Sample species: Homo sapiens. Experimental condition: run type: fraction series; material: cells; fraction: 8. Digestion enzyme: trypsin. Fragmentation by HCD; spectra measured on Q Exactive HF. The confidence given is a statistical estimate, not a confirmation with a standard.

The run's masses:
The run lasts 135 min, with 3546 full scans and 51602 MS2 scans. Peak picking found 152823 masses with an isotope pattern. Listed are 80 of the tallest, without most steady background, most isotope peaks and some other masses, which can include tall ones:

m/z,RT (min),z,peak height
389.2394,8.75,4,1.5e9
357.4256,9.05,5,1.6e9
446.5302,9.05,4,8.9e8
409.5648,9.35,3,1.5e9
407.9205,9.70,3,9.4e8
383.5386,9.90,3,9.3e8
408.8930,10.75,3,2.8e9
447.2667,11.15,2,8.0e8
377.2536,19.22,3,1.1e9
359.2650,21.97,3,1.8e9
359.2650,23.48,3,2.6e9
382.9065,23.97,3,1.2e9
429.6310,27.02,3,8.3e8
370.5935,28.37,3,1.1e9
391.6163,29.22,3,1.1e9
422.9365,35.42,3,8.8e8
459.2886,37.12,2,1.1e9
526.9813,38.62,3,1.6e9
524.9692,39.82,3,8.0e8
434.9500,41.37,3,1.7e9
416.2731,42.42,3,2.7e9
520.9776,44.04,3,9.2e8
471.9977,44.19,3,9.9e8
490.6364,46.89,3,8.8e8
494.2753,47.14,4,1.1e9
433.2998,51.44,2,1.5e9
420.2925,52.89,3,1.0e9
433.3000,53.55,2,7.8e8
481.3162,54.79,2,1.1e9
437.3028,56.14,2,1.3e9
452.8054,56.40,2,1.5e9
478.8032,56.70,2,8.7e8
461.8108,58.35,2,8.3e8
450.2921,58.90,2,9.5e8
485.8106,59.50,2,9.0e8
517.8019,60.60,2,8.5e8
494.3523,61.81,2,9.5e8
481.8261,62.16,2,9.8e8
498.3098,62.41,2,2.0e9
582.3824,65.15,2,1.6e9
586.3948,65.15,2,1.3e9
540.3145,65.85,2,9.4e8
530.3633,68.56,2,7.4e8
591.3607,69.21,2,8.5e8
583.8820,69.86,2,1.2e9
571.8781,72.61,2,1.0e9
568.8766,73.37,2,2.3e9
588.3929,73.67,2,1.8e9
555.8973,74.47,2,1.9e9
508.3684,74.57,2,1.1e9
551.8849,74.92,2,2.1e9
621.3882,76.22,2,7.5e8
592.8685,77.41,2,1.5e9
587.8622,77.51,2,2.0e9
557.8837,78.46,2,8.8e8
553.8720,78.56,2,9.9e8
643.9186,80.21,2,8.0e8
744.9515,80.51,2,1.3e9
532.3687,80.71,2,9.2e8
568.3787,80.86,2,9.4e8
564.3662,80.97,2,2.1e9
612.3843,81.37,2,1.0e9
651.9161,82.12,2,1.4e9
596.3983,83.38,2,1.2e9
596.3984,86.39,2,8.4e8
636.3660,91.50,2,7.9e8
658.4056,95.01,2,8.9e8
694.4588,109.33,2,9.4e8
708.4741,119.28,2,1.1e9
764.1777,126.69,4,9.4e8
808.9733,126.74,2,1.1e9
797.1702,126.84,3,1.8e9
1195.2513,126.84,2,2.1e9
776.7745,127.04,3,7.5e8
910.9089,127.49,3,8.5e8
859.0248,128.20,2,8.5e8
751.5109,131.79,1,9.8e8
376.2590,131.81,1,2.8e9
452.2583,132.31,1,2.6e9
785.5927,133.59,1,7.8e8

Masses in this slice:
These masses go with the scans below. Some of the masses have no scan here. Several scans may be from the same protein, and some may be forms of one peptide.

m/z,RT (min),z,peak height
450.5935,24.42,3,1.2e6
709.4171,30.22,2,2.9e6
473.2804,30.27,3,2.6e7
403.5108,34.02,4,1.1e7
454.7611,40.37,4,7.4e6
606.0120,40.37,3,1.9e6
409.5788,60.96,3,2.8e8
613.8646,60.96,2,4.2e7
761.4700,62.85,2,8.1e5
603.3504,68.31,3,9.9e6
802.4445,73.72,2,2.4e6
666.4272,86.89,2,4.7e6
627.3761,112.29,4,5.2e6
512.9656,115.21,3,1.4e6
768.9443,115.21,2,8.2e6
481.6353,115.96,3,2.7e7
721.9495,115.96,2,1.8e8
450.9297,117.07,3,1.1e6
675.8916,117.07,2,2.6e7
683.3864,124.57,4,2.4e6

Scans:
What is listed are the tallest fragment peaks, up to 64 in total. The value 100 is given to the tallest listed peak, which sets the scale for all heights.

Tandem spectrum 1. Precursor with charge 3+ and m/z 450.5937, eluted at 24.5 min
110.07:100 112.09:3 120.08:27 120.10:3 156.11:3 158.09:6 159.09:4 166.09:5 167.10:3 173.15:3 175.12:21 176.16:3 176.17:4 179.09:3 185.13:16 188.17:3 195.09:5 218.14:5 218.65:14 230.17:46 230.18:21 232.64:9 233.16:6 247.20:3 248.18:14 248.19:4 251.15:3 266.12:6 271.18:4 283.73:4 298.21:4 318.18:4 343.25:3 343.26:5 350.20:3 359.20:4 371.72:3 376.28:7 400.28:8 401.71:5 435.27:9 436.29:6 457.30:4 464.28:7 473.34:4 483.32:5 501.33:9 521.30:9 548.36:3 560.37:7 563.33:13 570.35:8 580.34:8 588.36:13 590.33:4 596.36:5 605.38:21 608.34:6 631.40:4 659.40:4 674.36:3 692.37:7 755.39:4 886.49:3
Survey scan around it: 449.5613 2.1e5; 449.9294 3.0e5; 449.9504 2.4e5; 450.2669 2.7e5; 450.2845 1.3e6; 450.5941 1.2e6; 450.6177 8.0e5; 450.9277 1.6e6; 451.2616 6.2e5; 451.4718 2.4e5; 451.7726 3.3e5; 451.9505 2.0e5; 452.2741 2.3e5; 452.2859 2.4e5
Top hit: [+229.1629]-PHGSHGLFLR (almost certain)
Source protein: GPI-anchor transamidase component GPAA1 (GPAA1, O43292)
Fragment assignments: 110.07: H immonium, 112.09: R-NH3 immonium, 120.08: F immonium, 158.09: y1-NH3, 175.12: y1, 195.09: internal HG, 218.14: y3++, 230.17: cleaved tag, 232.64: b2++, 271.18: y2-NH3, 318.18: internal GLF, 371.72: y6++, 401.71: b6++, 435.27: y3, 436.29: a2, 464.28: b2, 521.30: b3, 548.36: y4, 580.34: a4, 590.33: b4-H2O, 605.38: y5, 608.34: b4, 886.49: y8

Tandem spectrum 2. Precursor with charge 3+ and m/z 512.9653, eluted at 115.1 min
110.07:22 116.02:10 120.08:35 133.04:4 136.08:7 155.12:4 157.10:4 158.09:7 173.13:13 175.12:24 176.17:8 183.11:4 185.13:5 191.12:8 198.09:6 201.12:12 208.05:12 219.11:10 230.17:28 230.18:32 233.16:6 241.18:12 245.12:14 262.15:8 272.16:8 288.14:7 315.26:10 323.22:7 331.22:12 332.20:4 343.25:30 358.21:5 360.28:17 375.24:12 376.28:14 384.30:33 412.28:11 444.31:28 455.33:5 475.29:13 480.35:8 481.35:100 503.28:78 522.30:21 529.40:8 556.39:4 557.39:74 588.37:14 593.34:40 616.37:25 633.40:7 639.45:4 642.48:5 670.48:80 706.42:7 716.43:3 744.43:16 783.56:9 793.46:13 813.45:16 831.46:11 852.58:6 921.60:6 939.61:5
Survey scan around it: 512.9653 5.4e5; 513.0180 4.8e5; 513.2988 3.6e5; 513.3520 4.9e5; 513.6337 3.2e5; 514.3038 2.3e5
Top hit: [+229.1629]-LC[+57.0215]LQSIAFISR (almost certain)
Source protein: Transmembrane protein 33 (TMEM33, P57088)
Fragment assignments: 120.08: F immonium, 133.04: C(cam) immonium, 158.09: y1-NH3, 175.12: y1, 230.17: cleaved tag, 245.12: y2-NH3, 262.15: y2, 272.16: internal SIA, 315.26: a1, 332.20: internal IAF, 343.25: b1, 358.21: y3-NH3, 375.24: y3, 475.29: a2, 503.28: b2, 522.30: y4, 588.37: a3, 593.34: y5, 616.37: b3, 706.42: y6, 716.43: a4, 744.43: b4, 793.46: y7, 813.45: b5-H2O, 831.46: b5

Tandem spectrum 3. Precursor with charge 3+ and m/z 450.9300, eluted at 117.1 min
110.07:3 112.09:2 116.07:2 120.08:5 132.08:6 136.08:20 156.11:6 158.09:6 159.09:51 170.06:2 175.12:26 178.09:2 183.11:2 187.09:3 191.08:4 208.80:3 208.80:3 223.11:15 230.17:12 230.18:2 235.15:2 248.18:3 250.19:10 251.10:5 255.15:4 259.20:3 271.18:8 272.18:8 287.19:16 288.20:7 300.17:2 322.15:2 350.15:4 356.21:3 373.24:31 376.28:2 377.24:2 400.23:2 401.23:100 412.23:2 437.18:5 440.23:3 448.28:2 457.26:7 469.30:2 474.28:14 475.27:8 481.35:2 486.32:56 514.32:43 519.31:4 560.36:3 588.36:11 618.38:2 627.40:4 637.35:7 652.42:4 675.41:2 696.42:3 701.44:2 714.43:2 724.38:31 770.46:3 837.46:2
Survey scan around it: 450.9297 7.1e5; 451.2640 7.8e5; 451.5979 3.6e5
Top hit: [+229.1629]-GNILSYWIR (almost certain)
Source protein: Transmembrane protein 126A (TMEM126A, Q9H061)
Fragment assignments: 112.09: R-NH3 immonium, 136.08: Y immonium, 158.09: y1-NH3, 159.09: W immonium, 175.12: y1, 223.11: internal SY-CO, 230.17: cleaved tag, 251.10: internal SY, 259.20: a1, 271.18: y2-NH3, 272.18: internal WI-CO, 287.19: b1, 288.20: y2, 300.17: internal WI, 322.15: internal YW-CO, 350.15: internal YW, 373.24: a2, 401.23: b2, 437.18: internal SYW, 457.26: y3-NH3, 474.28: y3, 486.32: a3, 514.32: b3, 627.40: b4, 637.35: y4, 696.42: b5-H2O, 714.43: b5, 724.38: y5, 837.46: y6

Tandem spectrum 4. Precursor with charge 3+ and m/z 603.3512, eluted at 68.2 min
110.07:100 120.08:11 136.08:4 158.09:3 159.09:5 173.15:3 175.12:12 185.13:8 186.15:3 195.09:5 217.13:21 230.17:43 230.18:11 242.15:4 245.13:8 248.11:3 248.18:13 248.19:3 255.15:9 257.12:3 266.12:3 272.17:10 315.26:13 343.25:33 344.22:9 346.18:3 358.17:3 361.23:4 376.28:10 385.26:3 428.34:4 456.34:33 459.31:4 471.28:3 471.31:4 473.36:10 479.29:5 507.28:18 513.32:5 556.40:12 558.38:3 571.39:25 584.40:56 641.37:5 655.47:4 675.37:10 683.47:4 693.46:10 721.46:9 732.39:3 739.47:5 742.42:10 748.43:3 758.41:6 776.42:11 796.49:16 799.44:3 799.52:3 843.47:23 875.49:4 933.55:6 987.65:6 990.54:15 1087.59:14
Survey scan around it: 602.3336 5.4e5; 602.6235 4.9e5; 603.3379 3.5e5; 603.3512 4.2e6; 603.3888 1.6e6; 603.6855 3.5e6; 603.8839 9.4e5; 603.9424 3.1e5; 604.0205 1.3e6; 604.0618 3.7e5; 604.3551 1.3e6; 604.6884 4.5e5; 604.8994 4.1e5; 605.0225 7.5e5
Top hit: [+229.1629]-LLQHPFTTQQLPR (almost certain)
Source protein: Mitogen-activated protein kinase kinase kinase kinase 2 (MAP4K2, Q12851)
Fragment assignments: 110.07: H immonium, 120.08: F immonium, 158.09: y1-NH3, 175.12: y1, 217.13: internal PF-CO, 230.17: cleaved tag, 242.15: internal LQ, 245.13: internal PF, 255.15: y2-NH3, 257.12: internal QQ, 266.12: internal QH, 272.17: y2, 315.26: a1, 343.25: b1, 346.18: internal PFT, 358.17: internal TQQ, 361.23: b4++, 385.26: y3, 428.34: a2, 456.34: b2, 513.32: y4, 556.40: a3, 584.40: b3, 641.37: y5, 693.46: a4, 721.46: b4, 742.42: y6, 843.47: y7, 990.54: y8, 1087.59: y9

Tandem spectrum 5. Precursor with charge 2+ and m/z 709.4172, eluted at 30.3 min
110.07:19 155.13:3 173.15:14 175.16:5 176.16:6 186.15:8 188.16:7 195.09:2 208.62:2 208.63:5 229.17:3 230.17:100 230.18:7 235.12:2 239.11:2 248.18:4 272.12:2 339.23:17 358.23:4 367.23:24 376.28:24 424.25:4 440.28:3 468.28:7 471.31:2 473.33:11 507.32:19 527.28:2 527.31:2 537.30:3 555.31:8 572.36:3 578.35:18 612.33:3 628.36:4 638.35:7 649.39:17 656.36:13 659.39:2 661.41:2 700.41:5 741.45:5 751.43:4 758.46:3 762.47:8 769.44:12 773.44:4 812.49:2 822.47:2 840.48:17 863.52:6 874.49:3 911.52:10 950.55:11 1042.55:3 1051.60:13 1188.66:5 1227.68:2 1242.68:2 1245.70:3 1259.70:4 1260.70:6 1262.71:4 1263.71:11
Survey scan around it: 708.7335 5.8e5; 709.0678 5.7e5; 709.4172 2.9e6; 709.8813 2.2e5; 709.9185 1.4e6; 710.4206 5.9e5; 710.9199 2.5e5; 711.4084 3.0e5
Top hit: [+229.1629]-HTSTLAAMK[+229.1629] (almost certain)
Source protein: Cohesin subunit SA-2 (STAG2, Q8N3U4) (or a close relative)
Fragment assignments: 110.07: H immonium, 230.17: cleaved tag, 339.23: a1, 367.23: b1, 376.28: y1, 440.28: a2, 468.28: b2, 507.32: y2, 527.31: a3, 537.30: b3-H2O, 555.31: b3, 578.35: y3, 628.36: a4, 638.35: b4-H2O, 649.39: y4, 656.36: b4, 700.41: precursor-H2O++, 741.45: a5, 751.43: b5-H2O, 762.47: y5, 769.44: b5, 812.49: a6, 822.47: b6-H2O, 840.48: b6, 863.52: y6, 911.52: b7, 950.55: y7, 1042.55: b8, 1051.60: y8

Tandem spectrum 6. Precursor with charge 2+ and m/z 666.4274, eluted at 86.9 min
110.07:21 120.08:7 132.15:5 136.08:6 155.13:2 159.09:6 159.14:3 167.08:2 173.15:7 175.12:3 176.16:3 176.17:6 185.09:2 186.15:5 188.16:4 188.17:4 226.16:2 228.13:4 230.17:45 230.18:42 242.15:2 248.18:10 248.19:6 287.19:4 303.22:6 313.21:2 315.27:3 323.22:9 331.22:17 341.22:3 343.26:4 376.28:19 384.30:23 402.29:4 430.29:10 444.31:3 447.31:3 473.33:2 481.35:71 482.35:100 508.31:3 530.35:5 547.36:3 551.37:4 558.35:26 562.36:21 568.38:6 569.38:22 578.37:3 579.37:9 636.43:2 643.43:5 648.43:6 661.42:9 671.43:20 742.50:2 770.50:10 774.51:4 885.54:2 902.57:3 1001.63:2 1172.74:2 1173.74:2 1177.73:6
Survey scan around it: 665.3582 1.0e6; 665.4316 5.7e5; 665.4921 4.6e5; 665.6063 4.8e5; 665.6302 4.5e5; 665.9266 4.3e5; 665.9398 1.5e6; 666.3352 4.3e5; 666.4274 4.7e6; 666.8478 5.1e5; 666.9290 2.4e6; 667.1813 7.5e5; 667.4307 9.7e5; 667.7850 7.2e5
Top hit: [+229.1629]-TVQLVWK[+229.1629] (almost certain)
Source protein: Interleukin-6 receptor subunit beta (IL6ST, P40189)
Fragment assignments: 159.09: W immonium, 230.17: cleaved tag, 303.22: a1, 331.22: b1, 341.22: internal VQL, 376.28: y1, 402.29: a2, 430.29: b2, 530.35: a3, 558.35: b3, 562.36: y2, 643.43: a4, 661.42: y3, 671.43: b4, 742.50: a5, 770.50: b5, 774.51: y4, 885.54: y5-NH3, 902.57: y5, 1001.63: y6

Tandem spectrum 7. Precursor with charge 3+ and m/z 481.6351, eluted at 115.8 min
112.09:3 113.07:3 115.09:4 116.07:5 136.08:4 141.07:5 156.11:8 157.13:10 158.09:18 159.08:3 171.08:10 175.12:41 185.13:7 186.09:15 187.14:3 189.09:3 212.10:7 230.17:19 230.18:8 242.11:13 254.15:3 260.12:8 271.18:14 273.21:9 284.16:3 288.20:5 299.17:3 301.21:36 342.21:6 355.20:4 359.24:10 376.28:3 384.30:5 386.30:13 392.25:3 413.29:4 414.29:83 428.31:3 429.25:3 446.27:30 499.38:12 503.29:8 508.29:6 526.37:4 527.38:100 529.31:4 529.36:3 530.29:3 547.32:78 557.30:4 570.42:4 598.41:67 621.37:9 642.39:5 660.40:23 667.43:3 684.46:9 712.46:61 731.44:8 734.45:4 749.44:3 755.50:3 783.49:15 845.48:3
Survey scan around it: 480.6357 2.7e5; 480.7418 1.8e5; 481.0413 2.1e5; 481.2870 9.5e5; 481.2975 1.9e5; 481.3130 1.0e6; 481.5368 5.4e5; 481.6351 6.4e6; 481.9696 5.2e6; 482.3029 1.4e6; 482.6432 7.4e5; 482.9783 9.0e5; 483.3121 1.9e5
Top hit: [+229.1629]-ALLANALTSALR (almost certain)
Source protein: Transmembrane protein 33 (TMEM33, P57088)
Fragment assignments: 112.09: R-NH3 immonium, 141.07: internal SA-H2O, 157.13: internal LA-CO, 158.09: y1-NH3, 159.08: internal SA, 171.08: internal TS-H2O, 175.12: y1, 185.13: internal LA, 186.09: internal AN, 189.09: internal TS, 230.17: cleaved tag, 242.11: internal TSA-H2O, 260.12: internal TSA, 271.18: y2-NH3, 273.21: a1, 288.20: y2, 299.17: internal LAN, 301.21: b1, 342.21: y3-NH3, 359.24: y3, 386.30: a2, 414.29: b2, 429.25: y4-NH3, 446.27: y4, 499.38: a3, 527.38: b3, 529.31: y5-H2O, 530.29: y5-NH3, 547.32: y5, 570.42: a4, 598.41: b4, 642.39: y6-H2O, 660.40: y6, 684.46: a5, 712.46: b5, 731.44: y7, 755.50: a6, 783.49: b6, 845.48: y8

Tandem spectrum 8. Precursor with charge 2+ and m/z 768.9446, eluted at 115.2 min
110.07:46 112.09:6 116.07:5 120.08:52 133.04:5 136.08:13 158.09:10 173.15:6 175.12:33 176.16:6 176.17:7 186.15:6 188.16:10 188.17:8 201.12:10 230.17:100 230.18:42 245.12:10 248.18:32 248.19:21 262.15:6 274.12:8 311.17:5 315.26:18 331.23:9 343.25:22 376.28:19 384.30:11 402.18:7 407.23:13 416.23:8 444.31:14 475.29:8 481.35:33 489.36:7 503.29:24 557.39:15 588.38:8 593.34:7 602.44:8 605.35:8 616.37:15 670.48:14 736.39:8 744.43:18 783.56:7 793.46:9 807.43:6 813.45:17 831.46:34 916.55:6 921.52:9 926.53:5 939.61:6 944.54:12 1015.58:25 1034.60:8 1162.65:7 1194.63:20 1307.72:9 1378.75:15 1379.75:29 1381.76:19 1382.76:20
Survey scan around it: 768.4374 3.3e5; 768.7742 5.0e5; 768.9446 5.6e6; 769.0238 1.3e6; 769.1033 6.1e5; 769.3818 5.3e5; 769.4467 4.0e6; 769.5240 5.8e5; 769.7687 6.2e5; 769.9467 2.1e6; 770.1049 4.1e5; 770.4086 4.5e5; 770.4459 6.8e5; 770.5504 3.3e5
The same neutral mass as scan 2, in a different charge state and at about the same time. Shared peaks include that scan's b2, b3, b4, b5, y1, y2, y5 and y7.
Top hit: [+229.1629]-LC[+57.0215]LQSIAFISR (almost certain)
Source protein: Transmembrane protein 33 (TMEM33, P57088)
Fragment assignments: 112.09: R-NH3 immonium, 120.08: F immonium, 133.04: C(cam) immonium, 158.09: y1-NH3, 175.12: y1, 230.17: cleaved tag, 245.12: y2-NH3, 262.15: y2, 315.26: a1, 343.25: b1, 402.18: internal C[+57.0215]LQ, 475.29: a2, 503.29: b2, 588.38: a3, 593.34: y5, 616.37: b3, 744.43: b4, 793.46: y7, 813.45: b5-H2O, 831.46: b5, 916.55: a6, 921.52: y8, 926.53: b6-H2O, 944.54: b6, 1015.58: b7, 1034.60: y9, 1162.65: b8, 1194.63: y10

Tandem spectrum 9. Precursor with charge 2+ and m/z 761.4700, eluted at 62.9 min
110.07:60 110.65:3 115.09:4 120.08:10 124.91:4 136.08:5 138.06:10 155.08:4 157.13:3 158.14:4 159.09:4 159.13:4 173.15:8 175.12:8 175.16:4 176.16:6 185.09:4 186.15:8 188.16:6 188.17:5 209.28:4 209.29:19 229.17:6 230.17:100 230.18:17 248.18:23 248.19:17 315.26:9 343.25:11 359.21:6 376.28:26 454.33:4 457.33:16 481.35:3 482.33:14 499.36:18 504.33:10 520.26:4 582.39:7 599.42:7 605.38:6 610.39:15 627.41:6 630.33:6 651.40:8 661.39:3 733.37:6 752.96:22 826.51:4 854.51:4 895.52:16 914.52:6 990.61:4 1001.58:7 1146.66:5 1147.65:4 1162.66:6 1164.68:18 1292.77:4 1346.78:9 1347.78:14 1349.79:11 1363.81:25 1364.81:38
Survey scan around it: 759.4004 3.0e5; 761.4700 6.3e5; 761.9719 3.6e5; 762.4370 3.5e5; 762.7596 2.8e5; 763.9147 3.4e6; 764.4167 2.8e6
Top hit: [+229.1629]-LRQPFFQK[+229.1629] (almost certain)
Source protein: Protein SET (SET, Q01105) (or a close relative)
Fragment assignments: 120.08: F immonium, 230.17: cleaved tag, 315.26: a1, 343.25: b1, 376.28: y1, 481.35: b2-H2O, 482.33: b2-NH3, 499.36: b2, 504.33: y2, 520.26: internal QPFF, 599.42: a3, 610.39: b3-NH3, 627.41: b3, 651.40: y3, 752.96: precursor-NH3++, 854.51: b5-NH3, 895.52: y5, 1001.58: b6-NH3, 1146.66: b7, 1162.66: y7-NH3

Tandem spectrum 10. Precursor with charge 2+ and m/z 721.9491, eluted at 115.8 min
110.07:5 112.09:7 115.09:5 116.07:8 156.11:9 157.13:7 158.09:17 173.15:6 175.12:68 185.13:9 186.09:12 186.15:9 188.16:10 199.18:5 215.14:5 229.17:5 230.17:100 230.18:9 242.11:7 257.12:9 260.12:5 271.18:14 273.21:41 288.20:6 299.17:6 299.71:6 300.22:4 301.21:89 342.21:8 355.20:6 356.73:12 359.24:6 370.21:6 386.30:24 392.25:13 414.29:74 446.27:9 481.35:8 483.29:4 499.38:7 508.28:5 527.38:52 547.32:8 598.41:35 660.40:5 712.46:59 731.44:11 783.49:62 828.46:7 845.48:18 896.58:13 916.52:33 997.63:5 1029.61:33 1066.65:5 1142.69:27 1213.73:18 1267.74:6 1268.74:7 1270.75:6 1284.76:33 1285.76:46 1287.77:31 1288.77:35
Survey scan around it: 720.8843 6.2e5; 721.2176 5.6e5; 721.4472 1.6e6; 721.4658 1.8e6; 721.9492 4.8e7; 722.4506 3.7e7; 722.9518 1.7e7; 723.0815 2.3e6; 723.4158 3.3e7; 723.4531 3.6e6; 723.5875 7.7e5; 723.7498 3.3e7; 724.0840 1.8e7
The same neutral mass as scan 7, in a different charge state and at about the same time. Recurring here: that scan's y1, y2, y3, y4, y5, y6, y7 and y8.
Top hit: [+229.1629]-ALLANALTSALR (almost certain)
Source protein: Transmembrane protein 33 (TMEM33, P57088)
Fragment assignments: 112.09: R-NH3 immonium, 157.13: internal LA-CO, 158.09: y1-NH3, 175.12: y1, 185.13: internal LA, 186.09: internal AN, 215.14: internal LT, 230.17: cleaved tag, 242.11: internal TSA-H2O, 257.12: internal ANA, 260.12: internal TSA, 271.18: y2-NH3, 273.21: a1, 288.20: y2, 299.17: internal LAN, 301.21: b1, 342.21: y3-NH3, 359.24: y3, 370.21: internal LANA, 386.30: a2, 414.29: b2, 446.27: y4, 499.38: a3, 527.38: b3, 547.32: y5, 598.41: b4, 660.40: y6, 712.46: b5, 731.44: y7, 783.49: b6, 828.46: y8-NH3, 845.48: y8, 896.58: b7, 916.52: y9, 997.63: b8, 1029.61: y10, 1066.65: b9-H2O, 1142.69: y11

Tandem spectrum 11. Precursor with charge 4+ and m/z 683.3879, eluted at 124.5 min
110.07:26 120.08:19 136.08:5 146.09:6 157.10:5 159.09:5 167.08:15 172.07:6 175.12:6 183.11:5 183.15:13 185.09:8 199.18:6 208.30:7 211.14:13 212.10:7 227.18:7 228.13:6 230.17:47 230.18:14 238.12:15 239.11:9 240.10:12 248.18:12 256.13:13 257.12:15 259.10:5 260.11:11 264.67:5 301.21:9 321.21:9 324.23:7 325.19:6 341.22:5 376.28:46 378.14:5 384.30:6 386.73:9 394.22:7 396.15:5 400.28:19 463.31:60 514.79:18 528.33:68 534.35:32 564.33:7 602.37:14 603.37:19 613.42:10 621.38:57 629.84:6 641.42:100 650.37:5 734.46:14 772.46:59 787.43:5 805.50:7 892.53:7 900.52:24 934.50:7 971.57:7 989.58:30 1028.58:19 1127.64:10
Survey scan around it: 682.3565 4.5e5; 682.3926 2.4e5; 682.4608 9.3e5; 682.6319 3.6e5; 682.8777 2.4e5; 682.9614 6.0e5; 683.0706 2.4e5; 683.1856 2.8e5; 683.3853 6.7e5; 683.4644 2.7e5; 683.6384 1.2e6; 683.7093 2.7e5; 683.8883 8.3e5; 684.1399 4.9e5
Top hit: [+229.1629]-AVQLMQQVASNGATLPSALSASK[+229.1629] (almost certain)
Source protein: BAR/IMD domain-containing adapter protein 2 (BAIAP2, Q9UQB8)
Fragment assignments: 157.10: internal PS-CO, 167.08: internal PS-H2O, 172.07: internal NG, 183.15: internal LP-CO, 185.09: internal PS, 211.14: internal LP, 228.13: internal VQ, 230.17: cleaved tag, 238.12: internal PSA-H2O, 256.13: internal PSA, 257.12: internal QQ, 259.10: internal SNG, 260.11: internal MQ, 301.21: b1, 341.22: internal VQL, 376.28: y1, 400.28: b2, 463.31: y2, 528.33: b3, 534.35: y3, 613.42: a4, 621.38: y4, 641.42: b4, 734.46: y5, 772.46: b5, 805.50: y6, 892.53: y7, 900.52: b6, 971.57: y8-H2O, 989.58: y8, 1028.58: b7, 1127.64: b8

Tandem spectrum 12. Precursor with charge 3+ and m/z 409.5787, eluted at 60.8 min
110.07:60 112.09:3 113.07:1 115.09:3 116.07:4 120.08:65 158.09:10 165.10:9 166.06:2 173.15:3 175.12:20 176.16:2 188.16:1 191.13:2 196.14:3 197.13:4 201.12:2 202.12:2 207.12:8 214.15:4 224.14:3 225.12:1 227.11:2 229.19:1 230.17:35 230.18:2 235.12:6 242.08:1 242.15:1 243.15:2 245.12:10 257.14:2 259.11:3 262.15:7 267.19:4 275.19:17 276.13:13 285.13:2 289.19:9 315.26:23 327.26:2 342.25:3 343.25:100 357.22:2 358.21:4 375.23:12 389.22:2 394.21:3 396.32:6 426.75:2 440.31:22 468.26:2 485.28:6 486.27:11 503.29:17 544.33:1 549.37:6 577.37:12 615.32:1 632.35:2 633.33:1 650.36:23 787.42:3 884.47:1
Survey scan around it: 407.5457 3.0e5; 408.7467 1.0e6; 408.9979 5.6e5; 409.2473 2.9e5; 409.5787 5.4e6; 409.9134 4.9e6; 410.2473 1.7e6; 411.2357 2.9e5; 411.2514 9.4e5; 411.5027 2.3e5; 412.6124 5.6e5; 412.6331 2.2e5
Top hit: [+229.1629]-LPHFQLSR (almost certain)
Source protein: Transmembrane protein 33 (TMEM33, P57088)
Fragment assignments: 110.07: H immonium, 112.09: R-NH3 immonium, 120.08: F immonium, 158.09: y1-NH3, 175.12: y1, 201.12: internal LS, 207.12: internal PH-CO, 214.15: internal QL-CO, 230.17: cleaved tag, 235.12: internal PH, 242.15: internal QL, 243.15: y4-H2O++, 245.12: y2-NH3, 257.14: internal HF-CO, 262.15: y2, 276.13: internal FQ, 285.13: internal HF, 289.19: b3++, 315.26: a1, 343.25: b1, 357.22: y3-H2O, 358.21: y3-NH3, 375.23: y3, 389.22: internal FQL, 394.21: y6++, 426.75: b5++, 440.31: b2, 485.28: y4-H2O, 486.27: y4-NH3, 503.29: y4, 549.37: a3, 577.37: b3, 632.35: y5-H2O, 633.33: y5-NH3, 650.36: y5, 787.42: y6, 884.47: y7

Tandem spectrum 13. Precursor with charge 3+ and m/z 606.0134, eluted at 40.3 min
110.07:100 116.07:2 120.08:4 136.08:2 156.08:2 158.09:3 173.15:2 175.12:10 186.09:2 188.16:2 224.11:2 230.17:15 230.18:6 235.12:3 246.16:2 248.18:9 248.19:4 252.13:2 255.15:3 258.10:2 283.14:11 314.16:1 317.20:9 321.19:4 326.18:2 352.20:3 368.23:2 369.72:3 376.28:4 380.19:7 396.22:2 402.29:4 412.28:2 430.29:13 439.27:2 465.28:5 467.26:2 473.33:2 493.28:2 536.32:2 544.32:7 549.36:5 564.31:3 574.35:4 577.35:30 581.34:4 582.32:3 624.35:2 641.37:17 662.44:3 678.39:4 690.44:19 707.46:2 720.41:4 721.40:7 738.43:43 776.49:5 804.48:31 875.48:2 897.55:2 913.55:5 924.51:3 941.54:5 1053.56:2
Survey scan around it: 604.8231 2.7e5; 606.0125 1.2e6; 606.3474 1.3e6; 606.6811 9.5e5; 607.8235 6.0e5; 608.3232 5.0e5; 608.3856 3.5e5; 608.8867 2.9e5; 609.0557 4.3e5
Top hit: [+229.1629]-SLFINHHPPGQIAR (almost certain)
Source protein: Cyclin-Y (CCNY, Q8ND76)
Fragment assignments: 110.07: H immonium, 120.08: F immonium, 158.09: y1-NH3, 175.12: y1, 186.09: internal GQ, 230.17: cleaved tag, 235.12: internal HP, 246.16: y2, 252.13: internal PPG, 283.14: internal PGQ, 317.20: b1, 321.19: y6++, 369.72: y7++, 380.19: internal PPGQ, 396.22: internal PGQI, 402.29: a2, 412.28: b2-H2O, 430.29: b2, 467.26: internal PGQIA, 493.28: internal PPGQI, 544.32: y5, 549.36: a3, 564.31: internal PPGQIA, 577.35: b3, 624.35: y6-NH3, 641.37: y6, 662.44: a4, 690.44: b4, 721.40: y7-NH3, 738.43: y7, 776.49: a5, 804.48: b5, 875.48: y8, 913.55: a6, 924.51: b6-NH3, 941.54: b6

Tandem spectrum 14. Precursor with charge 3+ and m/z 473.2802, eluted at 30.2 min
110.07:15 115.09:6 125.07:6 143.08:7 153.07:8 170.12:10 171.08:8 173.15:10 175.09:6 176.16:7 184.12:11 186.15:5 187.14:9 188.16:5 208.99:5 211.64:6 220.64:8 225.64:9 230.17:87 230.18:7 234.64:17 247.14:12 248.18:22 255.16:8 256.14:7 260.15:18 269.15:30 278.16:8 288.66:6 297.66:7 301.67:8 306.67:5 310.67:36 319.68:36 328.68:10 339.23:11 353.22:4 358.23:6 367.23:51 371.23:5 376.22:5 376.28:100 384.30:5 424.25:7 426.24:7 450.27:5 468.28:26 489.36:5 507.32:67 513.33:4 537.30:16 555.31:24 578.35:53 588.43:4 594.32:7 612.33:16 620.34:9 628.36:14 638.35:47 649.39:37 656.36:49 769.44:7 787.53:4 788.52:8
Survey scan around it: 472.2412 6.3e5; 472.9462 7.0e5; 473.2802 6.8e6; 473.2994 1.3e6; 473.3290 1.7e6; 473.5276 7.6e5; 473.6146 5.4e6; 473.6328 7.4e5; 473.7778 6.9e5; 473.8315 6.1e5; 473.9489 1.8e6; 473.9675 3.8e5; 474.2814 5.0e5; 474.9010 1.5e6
The same neutral mass as scan 5, in a different charge state and at about the same time. The peaks in common include scan 5's b2, b3, b4, b5, y1, y2, y3 and y4.
Top hit: [+229.1629]-HTSTLAAMK[+229.1629] (almost certain)
Source protein: Cohesin subunit SA-2 (STAG2, Q8N3U4) (or a close relative)
Fragment assignments: 110.07: H immonium, 115.09: internal AA-CO, 143.08: internal AA, 184.12: b1++, 225.64: b2-H2O++, 230.17: cleaved tag, 234.64: b2++, 269.15: b3-H2O++, 278.16: b3++, 319.68: b4-H2O++, 328.68: b4++, 339.23: a1, 367.23: b1, 376.22: b5-H2O++, 376.28: y1, 450.27: b2-H2O, 468.28: b2, 507.32: y2, 537.30: b3-H2O, 555.31: b3, 578.35: y3, 628.36: a4, 638.35: b4-H2O, 649.39: y4, 656.36: b4, 769.44: b5

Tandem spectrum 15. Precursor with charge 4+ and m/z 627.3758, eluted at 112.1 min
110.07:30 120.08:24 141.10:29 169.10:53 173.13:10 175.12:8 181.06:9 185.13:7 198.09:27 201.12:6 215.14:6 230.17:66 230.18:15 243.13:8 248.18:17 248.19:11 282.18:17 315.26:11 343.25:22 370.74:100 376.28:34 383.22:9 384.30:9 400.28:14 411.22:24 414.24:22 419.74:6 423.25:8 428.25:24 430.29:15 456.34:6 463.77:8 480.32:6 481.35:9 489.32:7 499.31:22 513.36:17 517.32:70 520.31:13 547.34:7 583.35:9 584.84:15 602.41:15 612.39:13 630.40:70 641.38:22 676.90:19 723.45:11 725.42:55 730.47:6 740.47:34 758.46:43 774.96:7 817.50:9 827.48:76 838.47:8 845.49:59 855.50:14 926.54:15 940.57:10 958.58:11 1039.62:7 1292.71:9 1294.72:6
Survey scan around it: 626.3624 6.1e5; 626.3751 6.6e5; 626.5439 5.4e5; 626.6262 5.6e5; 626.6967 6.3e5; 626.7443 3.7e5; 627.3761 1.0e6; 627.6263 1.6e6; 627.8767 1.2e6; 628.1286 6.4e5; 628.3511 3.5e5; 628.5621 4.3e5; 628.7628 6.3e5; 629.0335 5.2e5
Top hit: not identified

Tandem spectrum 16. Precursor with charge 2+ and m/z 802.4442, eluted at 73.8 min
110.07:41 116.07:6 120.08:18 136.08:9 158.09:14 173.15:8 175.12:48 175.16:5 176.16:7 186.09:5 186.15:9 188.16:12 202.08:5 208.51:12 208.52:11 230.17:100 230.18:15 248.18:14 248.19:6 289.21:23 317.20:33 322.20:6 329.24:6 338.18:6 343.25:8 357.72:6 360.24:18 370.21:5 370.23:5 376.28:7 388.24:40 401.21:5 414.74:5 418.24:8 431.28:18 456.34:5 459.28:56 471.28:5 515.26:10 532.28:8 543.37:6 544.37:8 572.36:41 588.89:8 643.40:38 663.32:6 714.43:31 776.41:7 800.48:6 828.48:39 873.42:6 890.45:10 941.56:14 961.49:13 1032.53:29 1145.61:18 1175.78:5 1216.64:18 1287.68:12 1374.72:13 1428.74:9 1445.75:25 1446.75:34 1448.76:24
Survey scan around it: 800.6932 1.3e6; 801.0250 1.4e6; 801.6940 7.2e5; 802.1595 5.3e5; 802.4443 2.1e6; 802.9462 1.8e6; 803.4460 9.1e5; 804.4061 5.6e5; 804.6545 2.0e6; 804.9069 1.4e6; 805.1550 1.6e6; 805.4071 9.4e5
Top hit: [+229.1629]-SAALAANLMNSGVR (almost certain)
Source protein: 15-hydroxyprostaglandin dehydrogenase [NAD(+)] (HPGD, P15428)
Fragment assignments: 158.09: y1-NH3, 175.12: y1, 186.09: internal AN, 202.08: internal NS, 230.17: cleaved tag, 289.21: a1, 317.20: b1, 360.24: a2, 370.21: internal LAAN, 370.23: b2-H2O, 388.24: b2, 401.21: y4-NH3, 418.24: y4, 431.28: a3, 459.28: b3, 515.26: y5-NH3, 532.28: y5, 544.37: a4, 572.36: b4, 643.40: b5, 663.32: y6, 714.43: b6, 776.41: y7, 800.48: a7, 828.48: b7, 873.42: y8-NH3, 890.45: y8, 941.56: b8, 961.49: y9, 1032.53: y10, 1145.61: y11, 1216.64: y12, 1287.68: y13

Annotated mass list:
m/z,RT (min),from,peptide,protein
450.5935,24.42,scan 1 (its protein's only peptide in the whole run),[+229.1629]-PHGSHGLFLR,GPAA1 (rests on one peptide)
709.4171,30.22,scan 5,[+229.1629]-HTSTLAAMK[+229.1629],STAG2 (or a close relative)
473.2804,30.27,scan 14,[+229.1629]-HTSTLAAMK[+229.1629],STAG2 (or a close relative)
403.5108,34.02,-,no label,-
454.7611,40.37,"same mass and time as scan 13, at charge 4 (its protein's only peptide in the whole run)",[+229.1629]-SLFINHHPPGQIAR,CCNY (rests on one peptide)
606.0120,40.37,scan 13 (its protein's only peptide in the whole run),[+229.1629]-SLFINHHPPGQIAR,CCNY (rests on one peptide)
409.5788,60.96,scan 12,[+229.1629]-LPHFQLSR,TMEM33
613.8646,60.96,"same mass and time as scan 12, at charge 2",[+229.1629]-LPHFQLSR,TMEM33
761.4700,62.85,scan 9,[+229.1629]-LRQPFFQK[+229.1629],SET (or a close relative)
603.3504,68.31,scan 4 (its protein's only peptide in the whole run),[+229.1629]-LLQHPFTTQQLPR,MAP4K2 (rests on one peptide)
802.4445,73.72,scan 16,[+229.1629]-SAALAANLMNSGVR,HPGD
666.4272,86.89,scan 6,[+229.1629]-TVQLVWK[+229.1629],IL6ST
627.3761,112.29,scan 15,no label,-
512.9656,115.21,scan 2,[+229.1629]-LC[+57.0215]LQSIAFISR,TMEM33
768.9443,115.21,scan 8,[+229.1629]-LC[+57.0215]LQSIAFISR,TMEM33
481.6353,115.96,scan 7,[+229.1629]-ALLANALTSALR,TMEM33
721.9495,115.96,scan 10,[+229.1629]-ALLANALTSALR,TMEM33
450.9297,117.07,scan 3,[+229.1629]-GNILSYWIR,TMEM126A
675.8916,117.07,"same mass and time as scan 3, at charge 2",[+229.1629]-GNILSYWIR,TMEM126A
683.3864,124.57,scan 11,[+229.1629]-AVQLMQQVASNGATLPSALSASK[+229.1629],BAIAP2

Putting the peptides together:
- Scans 2, 7, 8, 10 and 12: 3 peptides of Transmembrane protein 33 (TMEM33, P57088). These scans cover residues 58-69, 74-81 and 231-241 of its 247 residues.